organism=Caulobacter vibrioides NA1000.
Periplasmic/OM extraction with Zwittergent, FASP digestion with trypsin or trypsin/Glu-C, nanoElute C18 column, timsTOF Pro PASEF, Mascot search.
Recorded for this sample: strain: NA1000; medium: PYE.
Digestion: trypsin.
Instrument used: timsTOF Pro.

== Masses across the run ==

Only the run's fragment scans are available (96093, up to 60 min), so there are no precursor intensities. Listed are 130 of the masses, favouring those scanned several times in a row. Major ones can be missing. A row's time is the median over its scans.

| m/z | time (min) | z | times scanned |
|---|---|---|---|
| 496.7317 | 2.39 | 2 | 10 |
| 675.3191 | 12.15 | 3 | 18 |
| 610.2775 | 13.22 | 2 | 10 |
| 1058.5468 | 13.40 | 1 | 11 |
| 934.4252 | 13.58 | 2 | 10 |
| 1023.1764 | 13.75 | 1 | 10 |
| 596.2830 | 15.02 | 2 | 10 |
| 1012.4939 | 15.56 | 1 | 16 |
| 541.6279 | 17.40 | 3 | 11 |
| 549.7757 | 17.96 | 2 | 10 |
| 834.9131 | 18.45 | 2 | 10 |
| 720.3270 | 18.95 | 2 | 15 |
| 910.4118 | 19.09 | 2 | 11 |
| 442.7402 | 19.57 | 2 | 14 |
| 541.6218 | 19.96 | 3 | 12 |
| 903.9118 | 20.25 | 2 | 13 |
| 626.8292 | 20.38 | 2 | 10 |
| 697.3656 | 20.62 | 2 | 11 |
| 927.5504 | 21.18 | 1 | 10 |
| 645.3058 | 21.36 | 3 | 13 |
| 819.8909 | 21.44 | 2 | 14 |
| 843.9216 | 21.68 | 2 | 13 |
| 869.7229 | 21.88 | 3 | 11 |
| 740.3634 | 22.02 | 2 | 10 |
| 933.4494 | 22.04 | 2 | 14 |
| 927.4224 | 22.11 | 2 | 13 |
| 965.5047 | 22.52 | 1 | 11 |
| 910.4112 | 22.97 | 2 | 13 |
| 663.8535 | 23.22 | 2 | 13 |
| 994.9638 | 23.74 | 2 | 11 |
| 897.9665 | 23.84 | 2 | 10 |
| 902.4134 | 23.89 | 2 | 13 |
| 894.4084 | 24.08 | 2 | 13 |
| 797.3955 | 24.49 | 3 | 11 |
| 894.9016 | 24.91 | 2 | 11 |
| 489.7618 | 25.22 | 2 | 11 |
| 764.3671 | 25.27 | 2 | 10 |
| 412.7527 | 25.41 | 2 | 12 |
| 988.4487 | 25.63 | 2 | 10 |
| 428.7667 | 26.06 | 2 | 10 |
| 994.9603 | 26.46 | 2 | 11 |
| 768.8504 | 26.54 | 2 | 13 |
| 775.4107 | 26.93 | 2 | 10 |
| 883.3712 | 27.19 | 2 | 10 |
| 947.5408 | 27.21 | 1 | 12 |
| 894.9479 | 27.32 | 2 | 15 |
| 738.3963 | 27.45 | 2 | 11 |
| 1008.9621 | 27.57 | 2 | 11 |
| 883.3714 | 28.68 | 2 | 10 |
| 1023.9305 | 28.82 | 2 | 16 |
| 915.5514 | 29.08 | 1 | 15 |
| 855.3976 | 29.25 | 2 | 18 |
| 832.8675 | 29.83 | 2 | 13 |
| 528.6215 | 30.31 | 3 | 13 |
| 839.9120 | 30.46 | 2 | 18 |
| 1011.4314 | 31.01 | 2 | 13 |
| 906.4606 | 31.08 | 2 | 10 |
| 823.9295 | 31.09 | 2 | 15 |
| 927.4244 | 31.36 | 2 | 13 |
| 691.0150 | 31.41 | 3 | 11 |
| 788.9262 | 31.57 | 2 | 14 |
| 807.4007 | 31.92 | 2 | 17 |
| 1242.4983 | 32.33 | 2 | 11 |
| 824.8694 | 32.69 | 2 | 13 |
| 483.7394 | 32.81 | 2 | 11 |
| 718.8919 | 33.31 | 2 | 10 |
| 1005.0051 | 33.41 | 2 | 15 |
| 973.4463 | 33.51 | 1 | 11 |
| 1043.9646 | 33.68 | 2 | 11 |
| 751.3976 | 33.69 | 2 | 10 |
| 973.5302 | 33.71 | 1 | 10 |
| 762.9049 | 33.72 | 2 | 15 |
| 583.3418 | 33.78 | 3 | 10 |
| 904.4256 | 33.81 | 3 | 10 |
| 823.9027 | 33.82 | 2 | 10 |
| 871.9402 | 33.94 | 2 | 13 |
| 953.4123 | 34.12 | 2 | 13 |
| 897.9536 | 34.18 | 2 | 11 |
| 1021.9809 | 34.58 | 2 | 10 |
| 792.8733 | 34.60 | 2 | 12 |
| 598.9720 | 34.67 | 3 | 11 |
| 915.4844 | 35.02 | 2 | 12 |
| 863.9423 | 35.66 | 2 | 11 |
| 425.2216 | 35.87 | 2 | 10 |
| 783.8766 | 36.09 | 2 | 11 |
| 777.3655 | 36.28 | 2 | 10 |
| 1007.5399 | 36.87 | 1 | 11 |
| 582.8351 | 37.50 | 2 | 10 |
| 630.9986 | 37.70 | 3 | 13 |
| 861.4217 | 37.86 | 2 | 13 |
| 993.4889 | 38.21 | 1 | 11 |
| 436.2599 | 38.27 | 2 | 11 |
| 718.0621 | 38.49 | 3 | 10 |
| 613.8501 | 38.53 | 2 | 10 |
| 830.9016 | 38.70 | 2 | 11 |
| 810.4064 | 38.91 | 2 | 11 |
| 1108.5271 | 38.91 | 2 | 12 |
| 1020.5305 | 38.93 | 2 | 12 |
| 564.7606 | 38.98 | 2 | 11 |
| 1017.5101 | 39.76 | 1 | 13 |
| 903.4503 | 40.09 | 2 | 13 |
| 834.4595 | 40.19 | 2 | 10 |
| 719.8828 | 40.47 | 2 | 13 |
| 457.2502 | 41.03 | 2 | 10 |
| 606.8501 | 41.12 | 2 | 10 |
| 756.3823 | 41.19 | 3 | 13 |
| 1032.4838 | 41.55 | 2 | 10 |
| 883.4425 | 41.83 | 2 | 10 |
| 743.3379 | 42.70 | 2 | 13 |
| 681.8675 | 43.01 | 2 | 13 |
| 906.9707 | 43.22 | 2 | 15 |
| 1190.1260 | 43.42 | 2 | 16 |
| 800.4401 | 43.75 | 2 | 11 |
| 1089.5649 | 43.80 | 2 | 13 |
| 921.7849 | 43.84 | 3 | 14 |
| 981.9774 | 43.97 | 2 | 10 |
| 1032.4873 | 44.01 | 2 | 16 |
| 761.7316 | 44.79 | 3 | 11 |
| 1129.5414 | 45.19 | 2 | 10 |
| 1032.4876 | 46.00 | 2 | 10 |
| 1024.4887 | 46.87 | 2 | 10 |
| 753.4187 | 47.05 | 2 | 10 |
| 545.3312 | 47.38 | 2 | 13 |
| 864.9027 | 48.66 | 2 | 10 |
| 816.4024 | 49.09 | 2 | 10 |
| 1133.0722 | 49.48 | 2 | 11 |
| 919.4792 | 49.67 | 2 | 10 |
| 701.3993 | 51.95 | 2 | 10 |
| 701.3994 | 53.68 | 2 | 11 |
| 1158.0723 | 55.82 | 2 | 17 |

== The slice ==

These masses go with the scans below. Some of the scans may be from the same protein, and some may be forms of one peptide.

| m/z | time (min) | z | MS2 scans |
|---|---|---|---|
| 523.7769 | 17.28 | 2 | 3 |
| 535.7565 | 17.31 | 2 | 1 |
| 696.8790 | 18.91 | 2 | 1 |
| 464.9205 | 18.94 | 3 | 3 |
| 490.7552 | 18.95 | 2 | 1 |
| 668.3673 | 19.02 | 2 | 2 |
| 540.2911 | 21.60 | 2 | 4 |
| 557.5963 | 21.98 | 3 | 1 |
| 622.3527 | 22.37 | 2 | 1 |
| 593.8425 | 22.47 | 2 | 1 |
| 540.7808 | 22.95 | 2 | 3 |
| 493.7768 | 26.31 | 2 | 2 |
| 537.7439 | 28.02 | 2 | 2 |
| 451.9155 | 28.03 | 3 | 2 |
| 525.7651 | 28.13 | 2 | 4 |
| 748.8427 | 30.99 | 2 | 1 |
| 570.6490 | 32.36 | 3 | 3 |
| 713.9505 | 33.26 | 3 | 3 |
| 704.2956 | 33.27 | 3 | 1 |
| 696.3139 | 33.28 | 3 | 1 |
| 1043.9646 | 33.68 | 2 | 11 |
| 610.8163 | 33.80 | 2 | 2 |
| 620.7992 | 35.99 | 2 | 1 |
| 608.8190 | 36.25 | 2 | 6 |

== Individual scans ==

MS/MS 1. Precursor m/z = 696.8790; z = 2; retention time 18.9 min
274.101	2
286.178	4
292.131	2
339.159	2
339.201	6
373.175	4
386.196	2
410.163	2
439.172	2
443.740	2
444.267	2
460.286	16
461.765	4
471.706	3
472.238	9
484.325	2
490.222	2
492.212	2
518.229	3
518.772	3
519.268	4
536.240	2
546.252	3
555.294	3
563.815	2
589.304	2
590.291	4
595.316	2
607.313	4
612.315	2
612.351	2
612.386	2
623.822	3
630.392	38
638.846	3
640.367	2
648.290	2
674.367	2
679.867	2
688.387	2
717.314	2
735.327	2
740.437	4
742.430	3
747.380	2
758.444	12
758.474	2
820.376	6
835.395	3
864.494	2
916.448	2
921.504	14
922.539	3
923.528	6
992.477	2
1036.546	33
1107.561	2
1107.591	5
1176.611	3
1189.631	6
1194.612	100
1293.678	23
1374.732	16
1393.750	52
Best candidate: VVSADYQGLK[Carbamidomethyl]AGK
Confidence: 70%
Alternatives: another sequence or form, probability 30%
From: aminomethyltransferase (gcvT, A0A0H3CD57), if the peptide is right
Annotated peaks:
274.10  int. SAD
286.18  b3
339.20  b4-H2O
460.29  y4
472.24  b5
518.77  y9^2
589.30  y11-NH3^2
595.32  b11^2
623.82  b12^2
630.39  y6
758.44  y7
820.38  b8
916.45  b9-NH3
921.50  y8
1036.55  y9
1107.59  y10
1176.61  y11-H2O
1189.63  b11
1194.61  y11
1293.68  y12

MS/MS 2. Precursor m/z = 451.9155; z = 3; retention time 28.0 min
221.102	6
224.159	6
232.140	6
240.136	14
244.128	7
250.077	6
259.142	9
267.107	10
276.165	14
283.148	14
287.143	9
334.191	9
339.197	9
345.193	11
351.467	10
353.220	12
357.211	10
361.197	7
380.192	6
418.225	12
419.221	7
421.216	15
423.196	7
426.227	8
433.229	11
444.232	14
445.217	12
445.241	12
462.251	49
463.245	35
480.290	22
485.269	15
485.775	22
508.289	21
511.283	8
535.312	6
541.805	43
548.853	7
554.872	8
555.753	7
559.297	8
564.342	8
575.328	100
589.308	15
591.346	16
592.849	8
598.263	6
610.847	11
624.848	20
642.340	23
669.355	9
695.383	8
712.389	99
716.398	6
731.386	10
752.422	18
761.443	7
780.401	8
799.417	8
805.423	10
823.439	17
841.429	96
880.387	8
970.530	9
Best candidate: DGVLKEHLWTR
Confidence: 99%
From: aminomethyltransferase (gcvT, A0A0H3CD57)
Annotated peaks:
244.13  a3
259.14  y2-NH3
267.11  int. EH
276.17  y2
380.19  int. EHL
421.22  y6^2
444.23  y3-H2O
445.22  y3-NH3
462.25  y3
485.27  y7^2
508.29  int. LKEH
541.81  y8^2
575.33  y4
591.35  y9^2
610.85  y10-H2O^2
642.34  b6
712.39  y5
841.43  y6

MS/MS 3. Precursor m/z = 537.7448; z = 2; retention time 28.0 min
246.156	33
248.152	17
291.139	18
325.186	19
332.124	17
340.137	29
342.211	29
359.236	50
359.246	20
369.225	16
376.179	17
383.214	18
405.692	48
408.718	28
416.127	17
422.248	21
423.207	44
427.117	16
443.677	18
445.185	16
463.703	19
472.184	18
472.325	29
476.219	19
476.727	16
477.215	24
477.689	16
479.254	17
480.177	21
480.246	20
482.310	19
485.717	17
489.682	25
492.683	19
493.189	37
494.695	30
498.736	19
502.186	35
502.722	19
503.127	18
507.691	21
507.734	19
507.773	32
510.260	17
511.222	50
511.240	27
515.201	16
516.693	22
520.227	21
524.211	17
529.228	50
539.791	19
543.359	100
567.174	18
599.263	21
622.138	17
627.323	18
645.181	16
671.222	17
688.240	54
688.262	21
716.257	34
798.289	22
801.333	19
Best candidate: DNDYAIIAR plus an aluminium ion in place of three protons (+23.958 Da), site not determined
Confidence: 90%
From: aminomethyltransferase (gcvT, A0A0H3CD57)
Annotated peaks:
246.16  y2
342.21  y3-NH3
359.24  y3
472.33  y4
529.23  prec-NH3^2
543.36  y5
716.26  b6

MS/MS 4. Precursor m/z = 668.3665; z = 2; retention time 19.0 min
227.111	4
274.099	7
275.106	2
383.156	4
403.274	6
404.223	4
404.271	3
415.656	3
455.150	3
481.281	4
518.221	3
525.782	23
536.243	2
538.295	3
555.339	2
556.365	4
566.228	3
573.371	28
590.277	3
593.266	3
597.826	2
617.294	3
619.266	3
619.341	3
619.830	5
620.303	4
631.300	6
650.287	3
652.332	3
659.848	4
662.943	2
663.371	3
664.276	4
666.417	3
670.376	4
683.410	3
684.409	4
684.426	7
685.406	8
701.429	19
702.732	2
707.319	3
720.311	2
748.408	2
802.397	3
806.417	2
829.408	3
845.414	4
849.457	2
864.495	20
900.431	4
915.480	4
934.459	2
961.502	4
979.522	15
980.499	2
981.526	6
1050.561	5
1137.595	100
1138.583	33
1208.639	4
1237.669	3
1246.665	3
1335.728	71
Best candidate: VVSADYQGLKAGK
Confidence: 99%
From: aminomethyltransferase (gcvT, A0A0H3CD57)
Annotated peaks:
403.27  y4
525.78  y10^2
573.37  y6
617.29  b6-H2O
659.85  prec-NH3^2
684.41  y7-NH3
701.43  y7
864.50  y8
961.50  y9-H2O
979.52  y9
1050.56  y10
1137.60  y11
1335.73  prec

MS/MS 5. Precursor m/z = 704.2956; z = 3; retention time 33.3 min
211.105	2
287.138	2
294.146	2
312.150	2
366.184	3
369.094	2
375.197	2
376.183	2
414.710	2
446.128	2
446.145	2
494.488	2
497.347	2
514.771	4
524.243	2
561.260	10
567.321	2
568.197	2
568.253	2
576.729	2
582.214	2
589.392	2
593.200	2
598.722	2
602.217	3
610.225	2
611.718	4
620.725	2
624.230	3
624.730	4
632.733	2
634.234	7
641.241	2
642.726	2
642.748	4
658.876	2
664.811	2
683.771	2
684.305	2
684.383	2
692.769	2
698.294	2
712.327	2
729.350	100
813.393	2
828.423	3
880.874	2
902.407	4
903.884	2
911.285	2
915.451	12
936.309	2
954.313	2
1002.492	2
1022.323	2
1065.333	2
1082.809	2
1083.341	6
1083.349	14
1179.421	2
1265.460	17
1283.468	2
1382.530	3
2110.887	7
Best candidate: SGYTGEDGYEISVPADAAER + an aluminium ion in place of three protons (+23.958 Da) (site open)
Confidence: 40%
Alternatives: another sequence or form, probability 60%
From: aminomethyltransferase (gcvT, A0A0H3CD57), if the peptide is right
Annotated peaks:
287.14  y2-NH3
375.20  y3
414.71  y8^2
514.77  y10^2
561.26  y5
698.29  prec-H2O^3
712.33  y7-NH3
729.35  y7
828.42  y8
915.45  y9
954.31  b9
1065.33  b10-H2O
1083.35  b10
1265.46  b12-H2O
1283.47  b12
1382.53  b13
2110.89  prec

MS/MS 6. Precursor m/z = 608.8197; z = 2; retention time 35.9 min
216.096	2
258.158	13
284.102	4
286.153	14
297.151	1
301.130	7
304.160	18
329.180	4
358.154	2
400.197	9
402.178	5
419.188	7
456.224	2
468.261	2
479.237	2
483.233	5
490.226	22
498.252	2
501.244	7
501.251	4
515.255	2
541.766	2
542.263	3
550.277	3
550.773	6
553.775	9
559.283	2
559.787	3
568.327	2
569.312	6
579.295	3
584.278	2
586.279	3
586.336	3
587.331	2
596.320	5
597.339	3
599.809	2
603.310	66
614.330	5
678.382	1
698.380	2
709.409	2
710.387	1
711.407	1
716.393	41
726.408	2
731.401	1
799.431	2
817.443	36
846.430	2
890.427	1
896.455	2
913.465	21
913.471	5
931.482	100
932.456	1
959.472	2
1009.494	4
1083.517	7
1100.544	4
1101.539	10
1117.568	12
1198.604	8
Best candidate: VWNTLLADER
Confidence: 99%
From: aminomethyltransferase (gcvT, A0A0H3CD57)
Annotated peaks:
216.10  int. NT
258.16  a2
286.15  b2
301.13  int. WN
304.16  y2
329.18  int. NTL
400.20  b3
402.18  int. WNT
419.19  y3
483.23  b4-H2O
490.23  y4
501.24  b4
550.28  y9-H2O^2
550.77  y9-NH3^2
559.28  y9^2
586.28  y5-NH3
586.34  a5
596.32  b5-H2O
599.81  prec-H2O^2
603.31  y5
614.33  b5
698.38  y6-H2O
709.41  b6-H2O
710.39  b6-NH3
716.39  y6
799.43  y7-H2O
817.44  y7
896.46  b8-NH3
913.47  b8
931.48  y8
1100.54  y9-NH3
1117.57  y9

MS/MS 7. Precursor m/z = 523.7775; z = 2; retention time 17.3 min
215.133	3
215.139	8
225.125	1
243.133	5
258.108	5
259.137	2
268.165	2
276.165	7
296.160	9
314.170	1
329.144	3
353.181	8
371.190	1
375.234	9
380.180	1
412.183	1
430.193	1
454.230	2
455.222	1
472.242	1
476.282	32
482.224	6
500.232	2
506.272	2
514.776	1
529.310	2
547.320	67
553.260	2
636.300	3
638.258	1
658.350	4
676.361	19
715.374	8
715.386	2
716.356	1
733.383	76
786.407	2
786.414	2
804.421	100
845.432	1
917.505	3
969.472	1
Best candidate: ELAGEATVTR
Confidence: 99%
From: aminomethyltransferase (gcvT, A0A0H3CD57)
Annotated peaks:
215.14  a2
225.13  b2-H2O
243.13  b2
258.11  int. AGE
259.14  y2-NH3
276.17  y2
296.16  b3-H2O
314.17  b3
329.14  int. AGEA
353.18  b4-H2O
371.19  b4
375.23  y3
472.24  a5
476.28  y4
482.22  b5-H2O
500.23  b5
514.78  prec-H2O^2
529.31  y5-H2O
547.32  y5
553.26  b6-H2O
658.35  y6-H2O
676.36  y6
715.37  y7-H2O
716.36  y7-NH3
733.38  y7
786.41  y8-H2O
804.42  y8
917.51  y9

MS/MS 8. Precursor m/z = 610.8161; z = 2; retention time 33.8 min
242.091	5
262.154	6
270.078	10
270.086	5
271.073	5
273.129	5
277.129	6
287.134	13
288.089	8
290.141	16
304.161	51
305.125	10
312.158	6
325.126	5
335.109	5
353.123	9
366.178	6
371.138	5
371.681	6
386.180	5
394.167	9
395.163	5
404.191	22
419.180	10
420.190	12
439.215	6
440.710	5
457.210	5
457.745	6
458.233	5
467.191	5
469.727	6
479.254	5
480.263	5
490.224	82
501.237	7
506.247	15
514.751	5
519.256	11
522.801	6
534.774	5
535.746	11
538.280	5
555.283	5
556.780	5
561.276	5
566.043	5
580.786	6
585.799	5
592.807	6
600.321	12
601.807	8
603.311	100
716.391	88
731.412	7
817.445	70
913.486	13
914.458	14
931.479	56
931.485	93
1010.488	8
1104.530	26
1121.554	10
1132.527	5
Against scan 6, the neutral mass is about 3.99 Da heavier. Recurring here: scan 6's y2, y3, y4, y5, y6, y7 and y8. Shifted by that mass, divided by the ion's charge: that scan's b3 to 404.19, y9 to 1121.55, y9^2 to 561.28.
Best candidate: VW[Trp->Kynurenin]NTLLADER
Confidence: 90%
From: aminomethyltransferase (gcvT, A0A0H3CD57)
Annotated peaks:
262.15  a2
277.13  int. W[Trp->Kynurenin]N-CO
287.13  y2-NH3
304.16  y2
305.13  int. W[Trp->Kynurenin]N
386.18  b3-H2O
404.19  b3
419.18  y3
490.22  y4
519.26  int. W[Trp->Kynurenin]NTL
561.28  y9^2
600.32  b5-H2O
601.81  prec-H2O^2
603.31  y5
716.39  y6
731.41  b6
817.45  y7
913.49  y8-H2O
914.46  y8-NH3
931.49  y8
1104.53  y9-NH3
1121.55  y9

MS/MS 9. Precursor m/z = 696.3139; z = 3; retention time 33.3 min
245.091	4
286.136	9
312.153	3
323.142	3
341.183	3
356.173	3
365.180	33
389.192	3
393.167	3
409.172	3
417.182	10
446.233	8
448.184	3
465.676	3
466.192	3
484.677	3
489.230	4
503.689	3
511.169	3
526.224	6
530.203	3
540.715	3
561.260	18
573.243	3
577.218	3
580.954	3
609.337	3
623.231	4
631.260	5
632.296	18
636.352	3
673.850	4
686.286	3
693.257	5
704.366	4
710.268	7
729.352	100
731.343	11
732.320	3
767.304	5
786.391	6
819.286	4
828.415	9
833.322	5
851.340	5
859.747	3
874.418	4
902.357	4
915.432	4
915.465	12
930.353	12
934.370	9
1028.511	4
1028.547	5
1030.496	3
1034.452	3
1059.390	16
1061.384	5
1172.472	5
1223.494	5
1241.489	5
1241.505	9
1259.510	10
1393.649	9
Best candidate: SGYTGEDGYEISVPADAAER
Confidence: 99%
From: aminomethyltransferase (gcvT, A0A0H3CD57)
Annotated peaks:
356.17  y7-H2O^2
365.18  y7^2
409.17  b4
446.23  y4
448.18  b5-H2O
466.19  b5
561.26  y5
577.22  b6-H2O
632.30  y6
710.27  b7
729.35  y7
828.42  y8
902.36  a9
915.47  y9
930.35  b9
1028.55  y10
1059.39  b10
1172.47  b11
1241.49  b12-H2O
1259.51  b12

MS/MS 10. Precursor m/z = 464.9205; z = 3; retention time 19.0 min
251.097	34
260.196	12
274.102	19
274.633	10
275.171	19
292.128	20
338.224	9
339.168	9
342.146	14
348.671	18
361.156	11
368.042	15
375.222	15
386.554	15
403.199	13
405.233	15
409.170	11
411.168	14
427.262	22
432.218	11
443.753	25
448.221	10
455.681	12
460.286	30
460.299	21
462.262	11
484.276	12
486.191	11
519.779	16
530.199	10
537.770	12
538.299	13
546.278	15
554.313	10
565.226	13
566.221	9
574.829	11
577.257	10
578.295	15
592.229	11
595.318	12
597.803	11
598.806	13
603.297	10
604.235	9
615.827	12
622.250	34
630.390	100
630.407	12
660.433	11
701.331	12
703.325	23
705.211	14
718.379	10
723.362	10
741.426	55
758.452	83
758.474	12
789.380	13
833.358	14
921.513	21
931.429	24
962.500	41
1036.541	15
Compared with scan 4, the neutral mass is about 57.02 Da heavier. Shifted by that mass: scan 4's y4 to 460.29, y6 to 630.39, y7 to 758.45, y8 to 921.51, y9 to 1036.54.
Best candidate: VVSADYQGLK[Carbamidomethyl]AGK
Confidence: 90%
From: aminomethyltransferase (gcvT, A0A0H3CD57)
Annotated peaks:
274.10  int. SAD
275.17  y3
427.26  int. GLK[Carbamidomethyl]A
460.29  y4
595.32  b11^2
597.80  y11^2
630.39  y6
741.43  y7-NH3
758.45  y7
921.51  y8
1036.54  y9

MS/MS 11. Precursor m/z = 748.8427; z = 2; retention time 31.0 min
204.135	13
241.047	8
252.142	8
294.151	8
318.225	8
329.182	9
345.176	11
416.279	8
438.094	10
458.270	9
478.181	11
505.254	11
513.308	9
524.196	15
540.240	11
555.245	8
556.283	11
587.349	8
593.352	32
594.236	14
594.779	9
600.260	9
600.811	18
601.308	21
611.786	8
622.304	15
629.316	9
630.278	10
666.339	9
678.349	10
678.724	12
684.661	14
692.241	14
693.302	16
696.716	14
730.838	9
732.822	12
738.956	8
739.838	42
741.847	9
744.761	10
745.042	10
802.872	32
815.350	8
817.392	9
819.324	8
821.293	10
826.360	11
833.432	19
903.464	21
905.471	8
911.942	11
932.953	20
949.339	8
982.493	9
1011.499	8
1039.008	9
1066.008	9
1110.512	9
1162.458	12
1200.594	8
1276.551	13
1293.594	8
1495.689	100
Best candidate: EGAEIADEAGNVIGK with an aluminium ion in place of three protons (+23.958 Da) (unlocalised)
Confidence: 40%
Alternatives: another sequence or form, probability 60%
From: aminomethyltransferase (gcvT, A0A0H3CD57), if the peptide is right
Annotated peaks:
204.14  y2
416.28  y4
513.31  y5-NH3
524.20  b5
587.35  y6
692.24  b7-H2O
739.84  prec-H2O^2
821.29  b8-H2O
949.34  b10-H2O
1162.46  b12-H2O
1276.55  b13-NH3

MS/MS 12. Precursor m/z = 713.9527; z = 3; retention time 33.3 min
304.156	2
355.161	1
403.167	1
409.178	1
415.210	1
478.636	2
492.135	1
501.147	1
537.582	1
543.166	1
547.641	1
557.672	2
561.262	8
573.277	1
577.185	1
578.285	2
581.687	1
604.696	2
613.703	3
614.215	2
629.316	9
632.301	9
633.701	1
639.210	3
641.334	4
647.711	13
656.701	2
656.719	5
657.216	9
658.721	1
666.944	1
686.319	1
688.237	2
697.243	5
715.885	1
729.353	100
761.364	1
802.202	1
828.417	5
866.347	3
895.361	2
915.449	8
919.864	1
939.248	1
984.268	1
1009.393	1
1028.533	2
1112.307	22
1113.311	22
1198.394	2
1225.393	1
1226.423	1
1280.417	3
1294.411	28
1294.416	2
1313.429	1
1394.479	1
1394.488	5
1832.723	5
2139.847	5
Best candidate: SGYTGEDGYEISVPADAAER + an iron(III) ion in place of three protons (+52.911 Da) (site open)
Confidence: 40%
Alternatives: another sequence or form, probability 60%
From: aminomethyltransferase (gcvT, A0A0H3CD57), if the peptide is right
Annotated peaks:
304.16  y2
355.16  int. PADA
409.18  b4
561.26  y5
632.30  y6
729.35  y7
828.42  y8
866.35  y16^2
915.45  y9
1028.53  y10
1112.31  b10
1113.31  b10 M+1
1225.39  b11
1294.41  b12-H2O
1832.72  y17

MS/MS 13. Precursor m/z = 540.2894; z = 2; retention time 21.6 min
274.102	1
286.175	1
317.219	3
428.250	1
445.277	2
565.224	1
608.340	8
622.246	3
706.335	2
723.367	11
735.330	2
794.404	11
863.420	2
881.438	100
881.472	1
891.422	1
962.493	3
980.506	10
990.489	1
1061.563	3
Relative to scan 4, this peptide measures about 256.15 Da lighter. Moved by the same mass: that scan's y6 to 317.22 (y3 here), y7 to 445.28 (y4 here), y8 to 608.34 (y5 here), y9 to 723.37 (y6 here), y10 to 794.40 (y7 here).
Best candidate: VVSADYQGLK
Confidence: 99%
From: aminomethyltransferase (gcvT, A0A0H3CD57)
Annotated peaks:
274.10  int. SAD
286.18  b3
317.22  y3
428.25  y4-NH3
445.28  y4
608.34  y5
706.34  y6-NH3
723.37  y6
794.40  y7
863.42  y8-H2O
881.44  y8
962.49  y9-H2O
980.51  y9

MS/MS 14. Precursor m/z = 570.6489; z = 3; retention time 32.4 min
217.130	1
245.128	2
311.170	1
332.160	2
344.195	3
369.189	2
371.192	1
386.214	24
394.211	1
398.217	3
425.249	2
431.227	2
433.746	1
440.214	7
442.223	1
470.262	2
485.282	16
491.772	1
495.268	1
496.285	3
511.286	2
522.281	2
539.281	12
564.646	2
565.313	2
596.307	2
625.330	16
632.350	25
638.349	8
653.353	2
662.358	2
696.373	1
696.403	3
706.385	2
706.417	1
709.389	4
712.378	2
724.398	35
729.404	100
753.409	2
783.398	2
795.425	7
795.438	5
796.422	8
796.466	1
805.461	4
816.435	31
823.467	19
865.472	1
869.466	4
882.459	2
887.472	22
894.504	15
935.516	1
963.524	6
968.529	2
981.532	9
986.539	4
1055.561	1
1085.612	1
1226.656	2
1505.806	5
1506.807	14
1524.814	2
Best candidate: GKPAAAEVVASPFVPNR
Confidence: 99%
From: aminomethyltransferase (gcvT, A0A0H3CD57)
Annotated peaks:
245.13  int. PF
311.17  int. VPN
332.16  int. SPF
344.20  int. PFV
369.19  y3-NH3
371.19  int. AAEV
386.21  y3
425.25  b5
431.23  int. SPFV
440.21  int. PAAAE
485.28  y4
496.29  b6
539.28  int. PAAAEV
564.65  prec-H2O^3
625.33  b7
632.35  y5
696.40  a8
706.39  b8-H2O
712.38  y6-NH3
724.40  b8
729.40  y6
805.46  b9-H2O
816.44  y7
823.47  b9
869.47  y8-H2O
887.47  y8
894.50  b10
963.52  b11-H2O
968.53  y9-H2O
981.53  b11
986.54  y9
1085.61  y10
1506.81  y15-H2O
1524.81  y15

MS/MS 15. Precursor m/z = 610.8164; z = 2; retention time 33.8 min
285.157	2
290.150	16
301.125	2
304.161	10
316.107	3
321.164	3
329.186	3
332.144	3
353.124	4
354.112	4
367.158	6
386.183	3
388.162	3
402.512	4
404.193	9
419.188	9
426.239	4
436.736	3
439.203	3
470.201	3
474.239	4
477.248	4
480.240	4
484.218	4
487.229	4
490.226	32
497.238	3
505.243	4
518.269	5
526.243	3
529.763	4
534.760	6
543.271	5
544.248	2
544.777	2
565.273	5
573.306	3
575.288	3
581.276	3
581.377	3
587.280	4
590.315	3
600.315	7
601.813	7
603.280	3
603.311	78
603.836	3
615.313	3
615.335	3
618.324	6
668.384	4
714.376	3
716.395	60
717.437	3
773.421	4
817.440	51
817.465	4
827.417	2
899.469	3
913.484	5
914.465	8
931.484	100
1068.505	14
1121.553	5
The same precursor as scan 8 and at about the same time. The peaks in common include scan 8's y2, y3, y4, y5, y6, y7, y8 and y9.
Best candidate: VW[Trp->Kynurenin]NTLLADER
Confidence: 90%
From: aminomethyltransferase (gcvT, A0A0H3CD57)
Annotated peaks:
290.15  b2
304.16  y2
386.18  b3-H2O
404.19  b3
419.19  y3
477.25  a4
487.23  b4-H2O
490.23  y4
505.24  b4
600.32  b5-H2O
601.81  prec-H2O^2
603.31  y5
618.32  b5
714.38  b6-NH3
716.40  y6
817.44  y7
899.47  b8-H2O
913.48  y8-H2O
914.47  y8-NH3
931.48  y8
1121.55  y9

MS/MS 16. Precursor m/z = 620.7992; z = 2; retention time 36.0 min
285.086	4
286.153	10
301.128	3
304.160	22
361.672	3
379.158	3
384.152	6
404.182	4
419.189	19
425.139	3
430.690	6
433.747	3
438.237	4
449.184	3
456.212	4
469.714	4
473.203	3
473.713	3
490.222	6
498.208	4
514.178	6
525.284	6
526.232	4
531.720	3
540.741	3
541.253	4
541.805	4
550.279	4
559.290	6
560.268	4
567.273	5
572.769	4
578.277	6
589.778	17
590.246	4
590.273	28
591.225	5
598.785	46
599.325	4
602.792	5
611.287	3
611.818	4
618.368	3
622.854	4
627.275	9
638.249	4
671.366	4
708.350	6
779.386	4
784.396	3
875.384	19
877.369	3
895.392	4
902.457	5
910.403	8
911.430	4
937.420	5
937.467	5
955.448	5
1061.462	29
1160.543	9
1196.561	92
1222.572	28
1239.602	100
Best candidate: unknown

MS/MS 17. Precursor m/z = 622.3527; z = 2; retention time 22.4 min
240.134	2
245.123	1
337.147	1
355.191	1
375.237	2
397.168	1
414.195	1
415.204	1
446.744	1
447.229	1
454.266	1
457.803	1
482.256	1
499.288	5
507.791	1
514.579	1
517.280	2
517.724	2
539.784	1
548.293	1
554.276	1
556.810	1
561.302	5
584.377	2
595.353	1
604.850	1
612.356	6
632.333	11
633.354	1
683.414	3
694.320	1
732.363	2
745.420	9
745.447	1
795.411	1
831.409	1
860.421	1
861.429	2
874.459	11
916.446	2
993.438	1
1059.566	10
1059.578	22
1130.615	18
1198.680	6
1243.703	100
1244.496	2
Best candidate: IAK[Carbamidomethyl]ELAGELSR
Confidence: 75%
Alternatives: another sequence or form, probability 25%
From: aminomethyltransferase (gcvT, A0A0H3CD57), if the peptide is right
Annotated peaks:
245.12  y2-NH3
375.24  y3
482.26  b4-NH3
499.29  b4
556.81  y10-H2O^2
561.30  y5
595.35  b5-NH3
632.33  y6
683.41  b6
745.42  y7
874.46  y8
1059.58  y9
1130.62  y10
1243.70  prec

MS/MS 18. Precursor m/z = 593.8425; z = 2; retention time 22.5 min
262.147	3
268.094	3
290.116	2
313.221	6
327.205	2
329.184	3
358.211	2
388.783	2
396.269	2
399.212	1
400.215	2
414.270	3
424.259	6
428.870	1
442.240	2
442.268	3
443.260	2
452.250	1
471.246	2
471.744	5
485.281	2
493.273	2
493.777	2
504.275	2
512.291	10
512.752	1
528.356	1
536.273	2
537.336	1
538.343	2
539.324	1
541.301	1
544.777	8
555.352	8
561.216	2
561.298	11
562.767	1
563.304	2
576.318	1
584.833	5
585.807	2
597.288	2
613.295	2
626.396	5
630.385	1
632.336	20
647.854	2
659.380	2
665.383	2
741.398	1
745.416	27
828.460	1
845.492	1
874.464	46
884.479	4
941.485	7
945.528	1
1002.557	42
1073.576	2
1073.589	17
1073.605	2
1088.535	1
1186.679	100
Best candidate: IAKELAGELSR
Confidence: 99%
From: aminomethyltransferase (gcvT, A0A0H3CD57)
Annotated peaks:
262.15  y2
313.22  b3
358.21  y3-NH3
414.27  a4
424.26  b4-H2O
442.27  b4
493.27  y9-NH3^2
493.78  y9-NH3^2 M+1
504.28  y4
537.34  b5-H2O
555.35  b5
561.30  y5
584.83  prec-H2O^2
626.40  b6
632.34  y6
745.42  y7
874.46  y8
1002.56  y9
1073.59  y10
1186.68  prec

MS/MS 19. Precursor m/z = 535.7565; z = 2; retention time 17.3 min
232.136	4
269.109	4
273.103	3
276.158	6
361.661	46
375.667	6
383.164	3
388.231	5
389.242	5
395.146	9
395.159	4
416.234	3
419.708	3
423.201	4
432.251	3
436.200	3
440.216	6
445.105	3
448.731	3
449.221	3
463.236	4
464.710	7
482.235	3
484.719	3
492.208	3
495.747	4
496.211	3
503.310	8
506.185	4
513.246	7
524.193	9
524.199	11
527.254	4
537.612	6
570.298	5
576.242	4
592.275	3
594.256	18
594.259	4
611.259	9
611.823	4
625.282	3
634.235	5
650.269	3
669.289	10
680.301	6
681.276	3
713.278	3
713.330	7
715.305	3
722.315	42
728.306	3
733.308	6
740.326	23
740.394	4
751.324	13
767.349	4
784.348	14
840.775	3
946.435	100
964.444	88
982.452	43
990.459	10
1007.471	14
Best candidate: unknown

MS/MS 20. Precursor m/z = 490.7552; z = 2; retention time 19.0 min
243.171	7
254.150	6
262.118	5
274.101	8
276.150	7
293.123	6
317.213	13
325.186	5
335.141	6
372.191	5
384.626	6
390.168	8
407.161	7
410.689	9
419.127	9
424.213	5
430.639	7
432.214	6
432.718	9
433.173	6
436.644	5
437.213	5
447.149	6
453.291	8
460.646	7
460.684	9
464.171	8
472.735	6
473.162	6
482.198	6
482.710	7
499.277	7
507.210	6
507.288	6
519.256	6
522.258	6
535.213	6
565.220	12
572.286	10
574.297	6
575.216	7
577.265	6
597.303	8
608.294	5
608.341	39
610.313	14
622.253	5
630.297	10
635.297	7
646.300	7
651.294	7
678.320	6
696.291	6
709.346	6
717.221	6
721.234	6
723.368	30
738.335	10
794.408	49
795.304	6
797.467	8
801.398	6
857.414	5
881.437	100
Relative to scan 13, the neutral mass is about 99.07 Da lighter. Shared peaks include that scan's y5, y6, y7 and y8.
Best candidate: VSADYQGLK
Confidence: 99%
From: aminomethyltransferase (gcvT, A0A0H3CD57)
Annotated peaks:
243.17  y2-NH3
432.21  y8-H2O^2
608.34  y5
723.37  y6
794.41  y7
881.44  y8

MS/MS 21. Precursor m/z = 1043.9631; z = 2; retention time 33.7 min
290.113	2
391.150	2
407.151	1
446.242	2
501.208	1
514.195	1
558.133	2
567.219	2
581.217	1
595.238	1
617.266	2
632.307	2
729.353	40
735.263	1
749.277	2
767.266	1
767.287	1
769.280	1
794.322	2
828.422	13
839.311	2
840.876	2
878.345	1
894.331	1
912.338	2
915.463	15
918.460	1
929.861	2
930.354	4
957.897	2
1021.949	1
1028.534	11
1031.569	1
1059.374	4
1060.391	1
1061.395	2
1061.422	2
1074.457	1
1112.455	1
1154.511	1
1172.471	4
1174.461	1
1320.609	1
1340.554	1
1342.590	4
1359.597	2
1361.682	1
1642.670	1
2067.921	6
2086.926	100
Same neutral mass as scan 9, in a different charge state and at about the same time. The peaks in common include scan 9's b10, b11, y4, y6, y7, y8, y9 and y10.
Best candidate: SGYTGEDGYEISVPADAAER
Confidence: 90%
From: aminomethyltransferase (gcvT, A0A0H3CD57)
Annotated peaks:
290.11  b3-H2O
446.24  y4
595.24  b6
632.31  y6
729.35  y7
749.28  b8-H2O
767.29  b8
828.42  y8
912.34  b9-H2O
915.46  y9
930.35  b9
1028.53  y10
1059.37  b10
1172.47  b11
1340.55  b13-H2O
2086.93  prec

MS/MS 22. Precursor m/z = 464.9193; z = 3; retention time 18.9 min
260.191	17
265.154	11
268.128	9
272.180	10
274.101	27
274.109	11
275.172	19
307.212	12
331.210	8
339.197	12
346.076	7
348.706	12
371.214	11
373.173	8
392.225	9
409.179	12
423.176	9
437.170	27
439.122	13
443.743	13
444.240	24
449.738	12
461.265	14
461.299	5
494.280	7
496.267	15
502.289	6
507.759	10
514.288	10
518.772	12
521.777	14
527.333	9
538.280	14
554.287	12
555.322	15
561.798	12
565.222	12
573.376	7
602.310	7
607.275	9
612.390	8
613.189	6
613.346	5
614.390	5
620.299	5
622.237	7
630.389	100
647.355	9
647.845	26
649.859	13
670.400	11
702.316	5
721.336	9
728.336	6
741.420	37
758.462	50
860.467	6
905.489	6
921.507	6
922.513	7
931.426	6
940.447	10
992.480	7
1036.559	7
The same precursor as scan 10 and at about the same time. Shared peaks include that scan's y3, y6, y7, y8 and y9.
Best candidate: VVSADYQGLK[Carbamidomethyl]AGK
Confidence: 70%
Alternatives: another sequence or form, probability 30%
From: aminomethyltransferase (gcvT, A0A0H3CD57), if the peptide is right
Annotated peaks:
275.17  y3
339.20  b4-H2O
371.21  y7-NH3^2
373.17  int. VSAD
437.17  int. SADY
461.27  y8^2
518.77  y9^2
554.29  y10^2
573.38  y5
630.39  y6
647.36  y12^2
741.42  y7-NH3
758.46  y7
921.51  y8
1036.56  y9

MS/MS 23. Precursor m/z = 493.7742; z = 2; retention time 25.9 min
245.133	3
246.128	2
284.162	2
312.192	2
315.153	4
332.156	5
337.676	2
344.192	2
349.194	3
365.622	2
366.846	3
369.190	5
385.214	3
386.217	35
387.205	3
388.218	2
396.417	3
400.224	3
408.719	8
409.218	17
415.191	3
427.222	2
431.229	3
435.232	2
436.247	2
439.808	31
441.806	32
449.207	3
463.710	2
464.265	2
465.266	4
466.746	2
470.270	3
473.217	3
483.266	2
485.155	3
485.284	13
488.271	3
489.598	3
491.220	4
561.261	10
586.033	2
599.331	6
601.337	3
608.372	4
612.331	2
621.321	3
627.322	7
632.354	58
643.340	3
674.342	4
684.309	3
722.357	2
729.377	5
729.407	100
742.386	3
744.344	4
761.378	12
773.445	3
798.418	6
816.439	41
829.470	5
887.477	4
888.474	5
Against scan 14, this peptide measures about 723.39 Da lighter. Recurring here: that scan's y3, y4, y5, y6, y7 and y8.
Best candidate: VASPFVPNR
Confidence: 99%
From: aminomethyltransferase (gcvT, A0A0H3CD57)
Annotated peaks:
369.19  y3-NH3
386.22  y3
408.72  y7^2
431.23  int. SPFV
435.23  y8-H2O^2
485.28  y4
601.34  b6
632.35  y5
729.41  y6
816.44  y7
887.48  y8

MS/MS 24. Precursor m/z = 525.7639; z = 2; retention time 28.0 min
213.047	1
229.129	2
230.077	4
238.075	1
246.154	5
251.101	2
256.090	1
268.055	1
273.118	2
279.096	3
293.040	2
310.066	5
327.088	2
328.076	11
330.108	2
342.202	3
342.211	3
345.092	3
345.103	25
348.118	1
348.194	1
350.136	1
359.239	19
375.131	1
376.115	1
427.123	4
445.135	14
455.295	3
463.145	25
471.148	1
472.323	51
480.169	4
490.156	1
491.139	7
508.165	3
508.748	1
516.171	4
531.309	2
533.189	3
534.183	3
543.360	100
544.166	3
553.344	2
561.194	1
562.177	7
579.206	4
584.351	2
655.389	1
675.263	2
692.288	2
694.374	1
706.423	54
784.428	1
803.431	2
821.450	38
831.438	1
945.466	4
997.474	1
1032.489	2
Against scan 3, the neutral mass is about 23.96 Da lighter. Recurring here: that scan's y2, y3, y4 and y5. Shifted by that mass: that scan's b6 to 692.29.
Best candidate: DNDYAIIAR
Confidence: 99%
From: aminomethyltransferase (gcvT, A0A0H3CD57)
Annotated peaks:
229.13  y2-NH3
230.08  b2
246.15  y2
251.10  int. DY-CO
279.10  int. DY
328.08  b3-NH3
342.21  y3-NH3
345.10  b3
348.19  int. YAI
350.14  int. DYA
359.24  y3
455.30  y4-NH3
472.32  y4
480.17  a4
490.16  b4-H2O
491.14  b4-NH3
508.17  b4
543.36  y5
561.19  b5-H2O
562.18  b5-NH3
579.21  b5
675.26  b6-NH3
692.29  b6
706.42  y6
821.45  y7

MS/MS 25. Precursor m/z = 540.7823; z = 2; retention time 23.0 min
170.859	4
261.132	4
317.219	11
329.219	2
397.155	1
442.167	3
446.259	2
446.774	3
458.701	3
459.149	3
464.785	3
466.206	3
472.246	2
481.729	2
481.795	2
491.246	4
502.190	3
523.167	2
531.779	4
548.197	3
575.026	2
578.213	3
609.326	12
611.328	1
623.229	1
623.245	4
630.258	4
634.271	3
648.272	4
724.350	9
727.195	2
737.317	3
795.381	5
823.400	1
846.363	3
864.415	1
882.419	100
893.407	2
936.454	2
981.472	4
Compared with scan 13, the neutral mass is about 0.99 Da heavier. Shared peaks include that scan's y3. Moved by the same mass: that scan's y4 to 446.26, y5 to 609.33, y6 to 724.35, y7 to 795.38, y8 to 882.42.
Best candidate: VVSADYQ[Deamidated]GLK
Confidence: 99%
From: aminomethyltransferase (gcvT, A0A0H3CD57)
Annotated peaks:
317.22  y3
446.26  y4
472.25  b5
491.25  y9^2
531.78  prec-H2O^2
609.33  y5
724.35  y6
795.38  y7
864.42  y8-H2O
882.42  y8
981.47  y9

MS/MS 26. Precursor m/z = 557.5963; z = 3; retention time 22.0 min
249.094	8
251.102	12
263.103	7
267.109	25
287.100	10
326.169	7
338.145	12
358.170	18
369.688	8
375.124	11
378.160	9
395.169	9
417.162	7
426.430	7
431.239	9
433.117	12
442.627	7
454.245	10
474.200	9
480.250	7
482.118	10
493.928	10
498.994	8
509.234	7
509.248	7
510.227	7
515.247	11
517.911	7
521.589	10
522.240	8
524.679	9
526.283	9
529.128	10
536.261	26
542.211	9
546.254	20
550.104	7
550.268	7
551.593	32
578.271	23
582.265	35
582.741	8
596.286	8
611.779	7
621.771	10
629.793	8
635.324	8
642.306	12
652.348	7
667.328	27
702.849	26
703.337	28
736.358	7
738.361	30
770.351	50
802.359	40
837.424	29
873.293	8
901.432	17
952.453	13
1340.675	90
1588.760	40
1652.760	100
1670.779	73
Best candidate: EHAGLFDVSHM[Oxidation]GQAR
Confidence: 99%
From: aminomethyltransferase (gcvT, A0A0H3CD57)
Annotated peaks:
249.09  b2-H2O
267.11  b2
326.17  y6-CH4SO^2
338.15  b3
358.17  y6^2
395.17  b4
431.24  y4
536.26  prec-CH4SO^3
550.27  y10-CH4SO^2
551.59  prec-H2O^3
578.27  y5
582.27  y10^2
611.78  b11-H2O^2
629.79  y11-H2O^2
635.32  y12-CH4SO^2
667.33  y12^2
702.85  y13^2
738.36  y7-CH4SO
770.35  b7
802.36  y7
901.43  y8
1340.68  y13-CH4SO
1670.78  prec

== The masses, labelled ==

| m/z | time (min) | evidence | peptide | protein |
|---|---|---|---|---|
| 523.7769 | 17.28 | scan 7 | ELAGEATVTR | gcvT |
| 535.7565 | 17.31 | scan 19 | no label | - |
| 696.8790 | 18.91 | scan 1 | VVSADYQGLK[Carbamidomethyl]AGK (uncertain) | gcvT, if the peptide is right |
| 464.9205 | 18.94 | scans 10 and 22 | VVSADYQGLK[Carbamidomethyl]AGK | gcvT |
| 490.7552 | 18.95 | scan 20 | VSADYQGLK | gcvT |
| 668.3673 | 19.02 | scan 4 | VVSADYQGLKAGK | gcvT |
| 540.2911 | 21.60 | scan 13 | VVSADYQGLK | gcvT |
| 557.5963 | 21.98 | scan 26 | EHAGLFDVSHM[Oxidation]GQAR | gcvT |
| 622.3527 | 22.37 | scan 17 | IAK[Carbamidomethyl]ELAGELSR (uncertain) | gcvT, if the peptide is right |
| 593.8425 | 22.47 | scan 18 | IAKELAGELSR | gcvT |
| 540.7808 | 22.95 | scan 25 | VVSADYQ[Deamidated]GLK | gcvT |
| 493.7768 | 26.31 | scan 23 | VASPFVPNR | gcvT |
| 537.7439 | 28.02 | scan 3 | DNDYAIIAR with an aluminium ion in place of three protons (+23.958 Da) (unlocalised) | gcvT |
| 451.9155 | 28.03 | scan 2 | DGVLKEHLWTR | gcvT |
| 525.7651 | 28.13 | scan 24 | DNDYAIIAR | gcvT |
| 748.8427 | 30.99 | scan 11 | EGAEIADEAGNVIGK with an aluminium ion in place of three protons (+23.958 Da) (unlocalised) (only a guess) | gcvT, if the peptide is right |
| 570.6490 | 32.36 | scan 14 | GKPAAAEVVASPFVPNR | gcvT |
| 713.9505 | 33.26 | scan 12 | SGYTGEDGYEISVPADAAER plus an iron(III) ion in place of three protons (+52.911 Da), site not determined (only a guess) | gcvT, if the peptide is right |
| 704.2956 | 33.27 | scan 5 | SGYTGEDGYEISVPADAAER + an aluminium ion in place of three protons (+23.958 Da) (site open) (only a guess) | gcvT, if the peptide is right |
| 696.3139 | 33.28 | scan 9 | SGYTGEDGYEISVPADAAER | gcvT |
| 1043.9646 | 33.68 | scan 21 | SGYTGEDGYEISVPADAAER | gcvT |
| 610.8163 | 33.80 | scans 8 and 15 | VW[Trp->Kynurenin]NTLLADER | gcvT |
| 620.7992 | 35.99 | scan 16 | no label | - |
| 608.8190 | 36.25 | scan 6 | VWNTLLADER | gcvT |

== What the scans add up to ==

- Scans 2, 3, 4, 6, 7, 8, 9, 10, 13, 14, 15, 18, 20, 21, 23, 24, 25 and 26: 12 peptides of aminomethyltransferase (gcvT, A0A0H3CD57). These scans cover residues 41-66, 79-91, 128-146, 194-223, 279-289 and 354-370 of its 375 residues. Scans 1, 5, 11, 12, 17 and 22 may belong here too.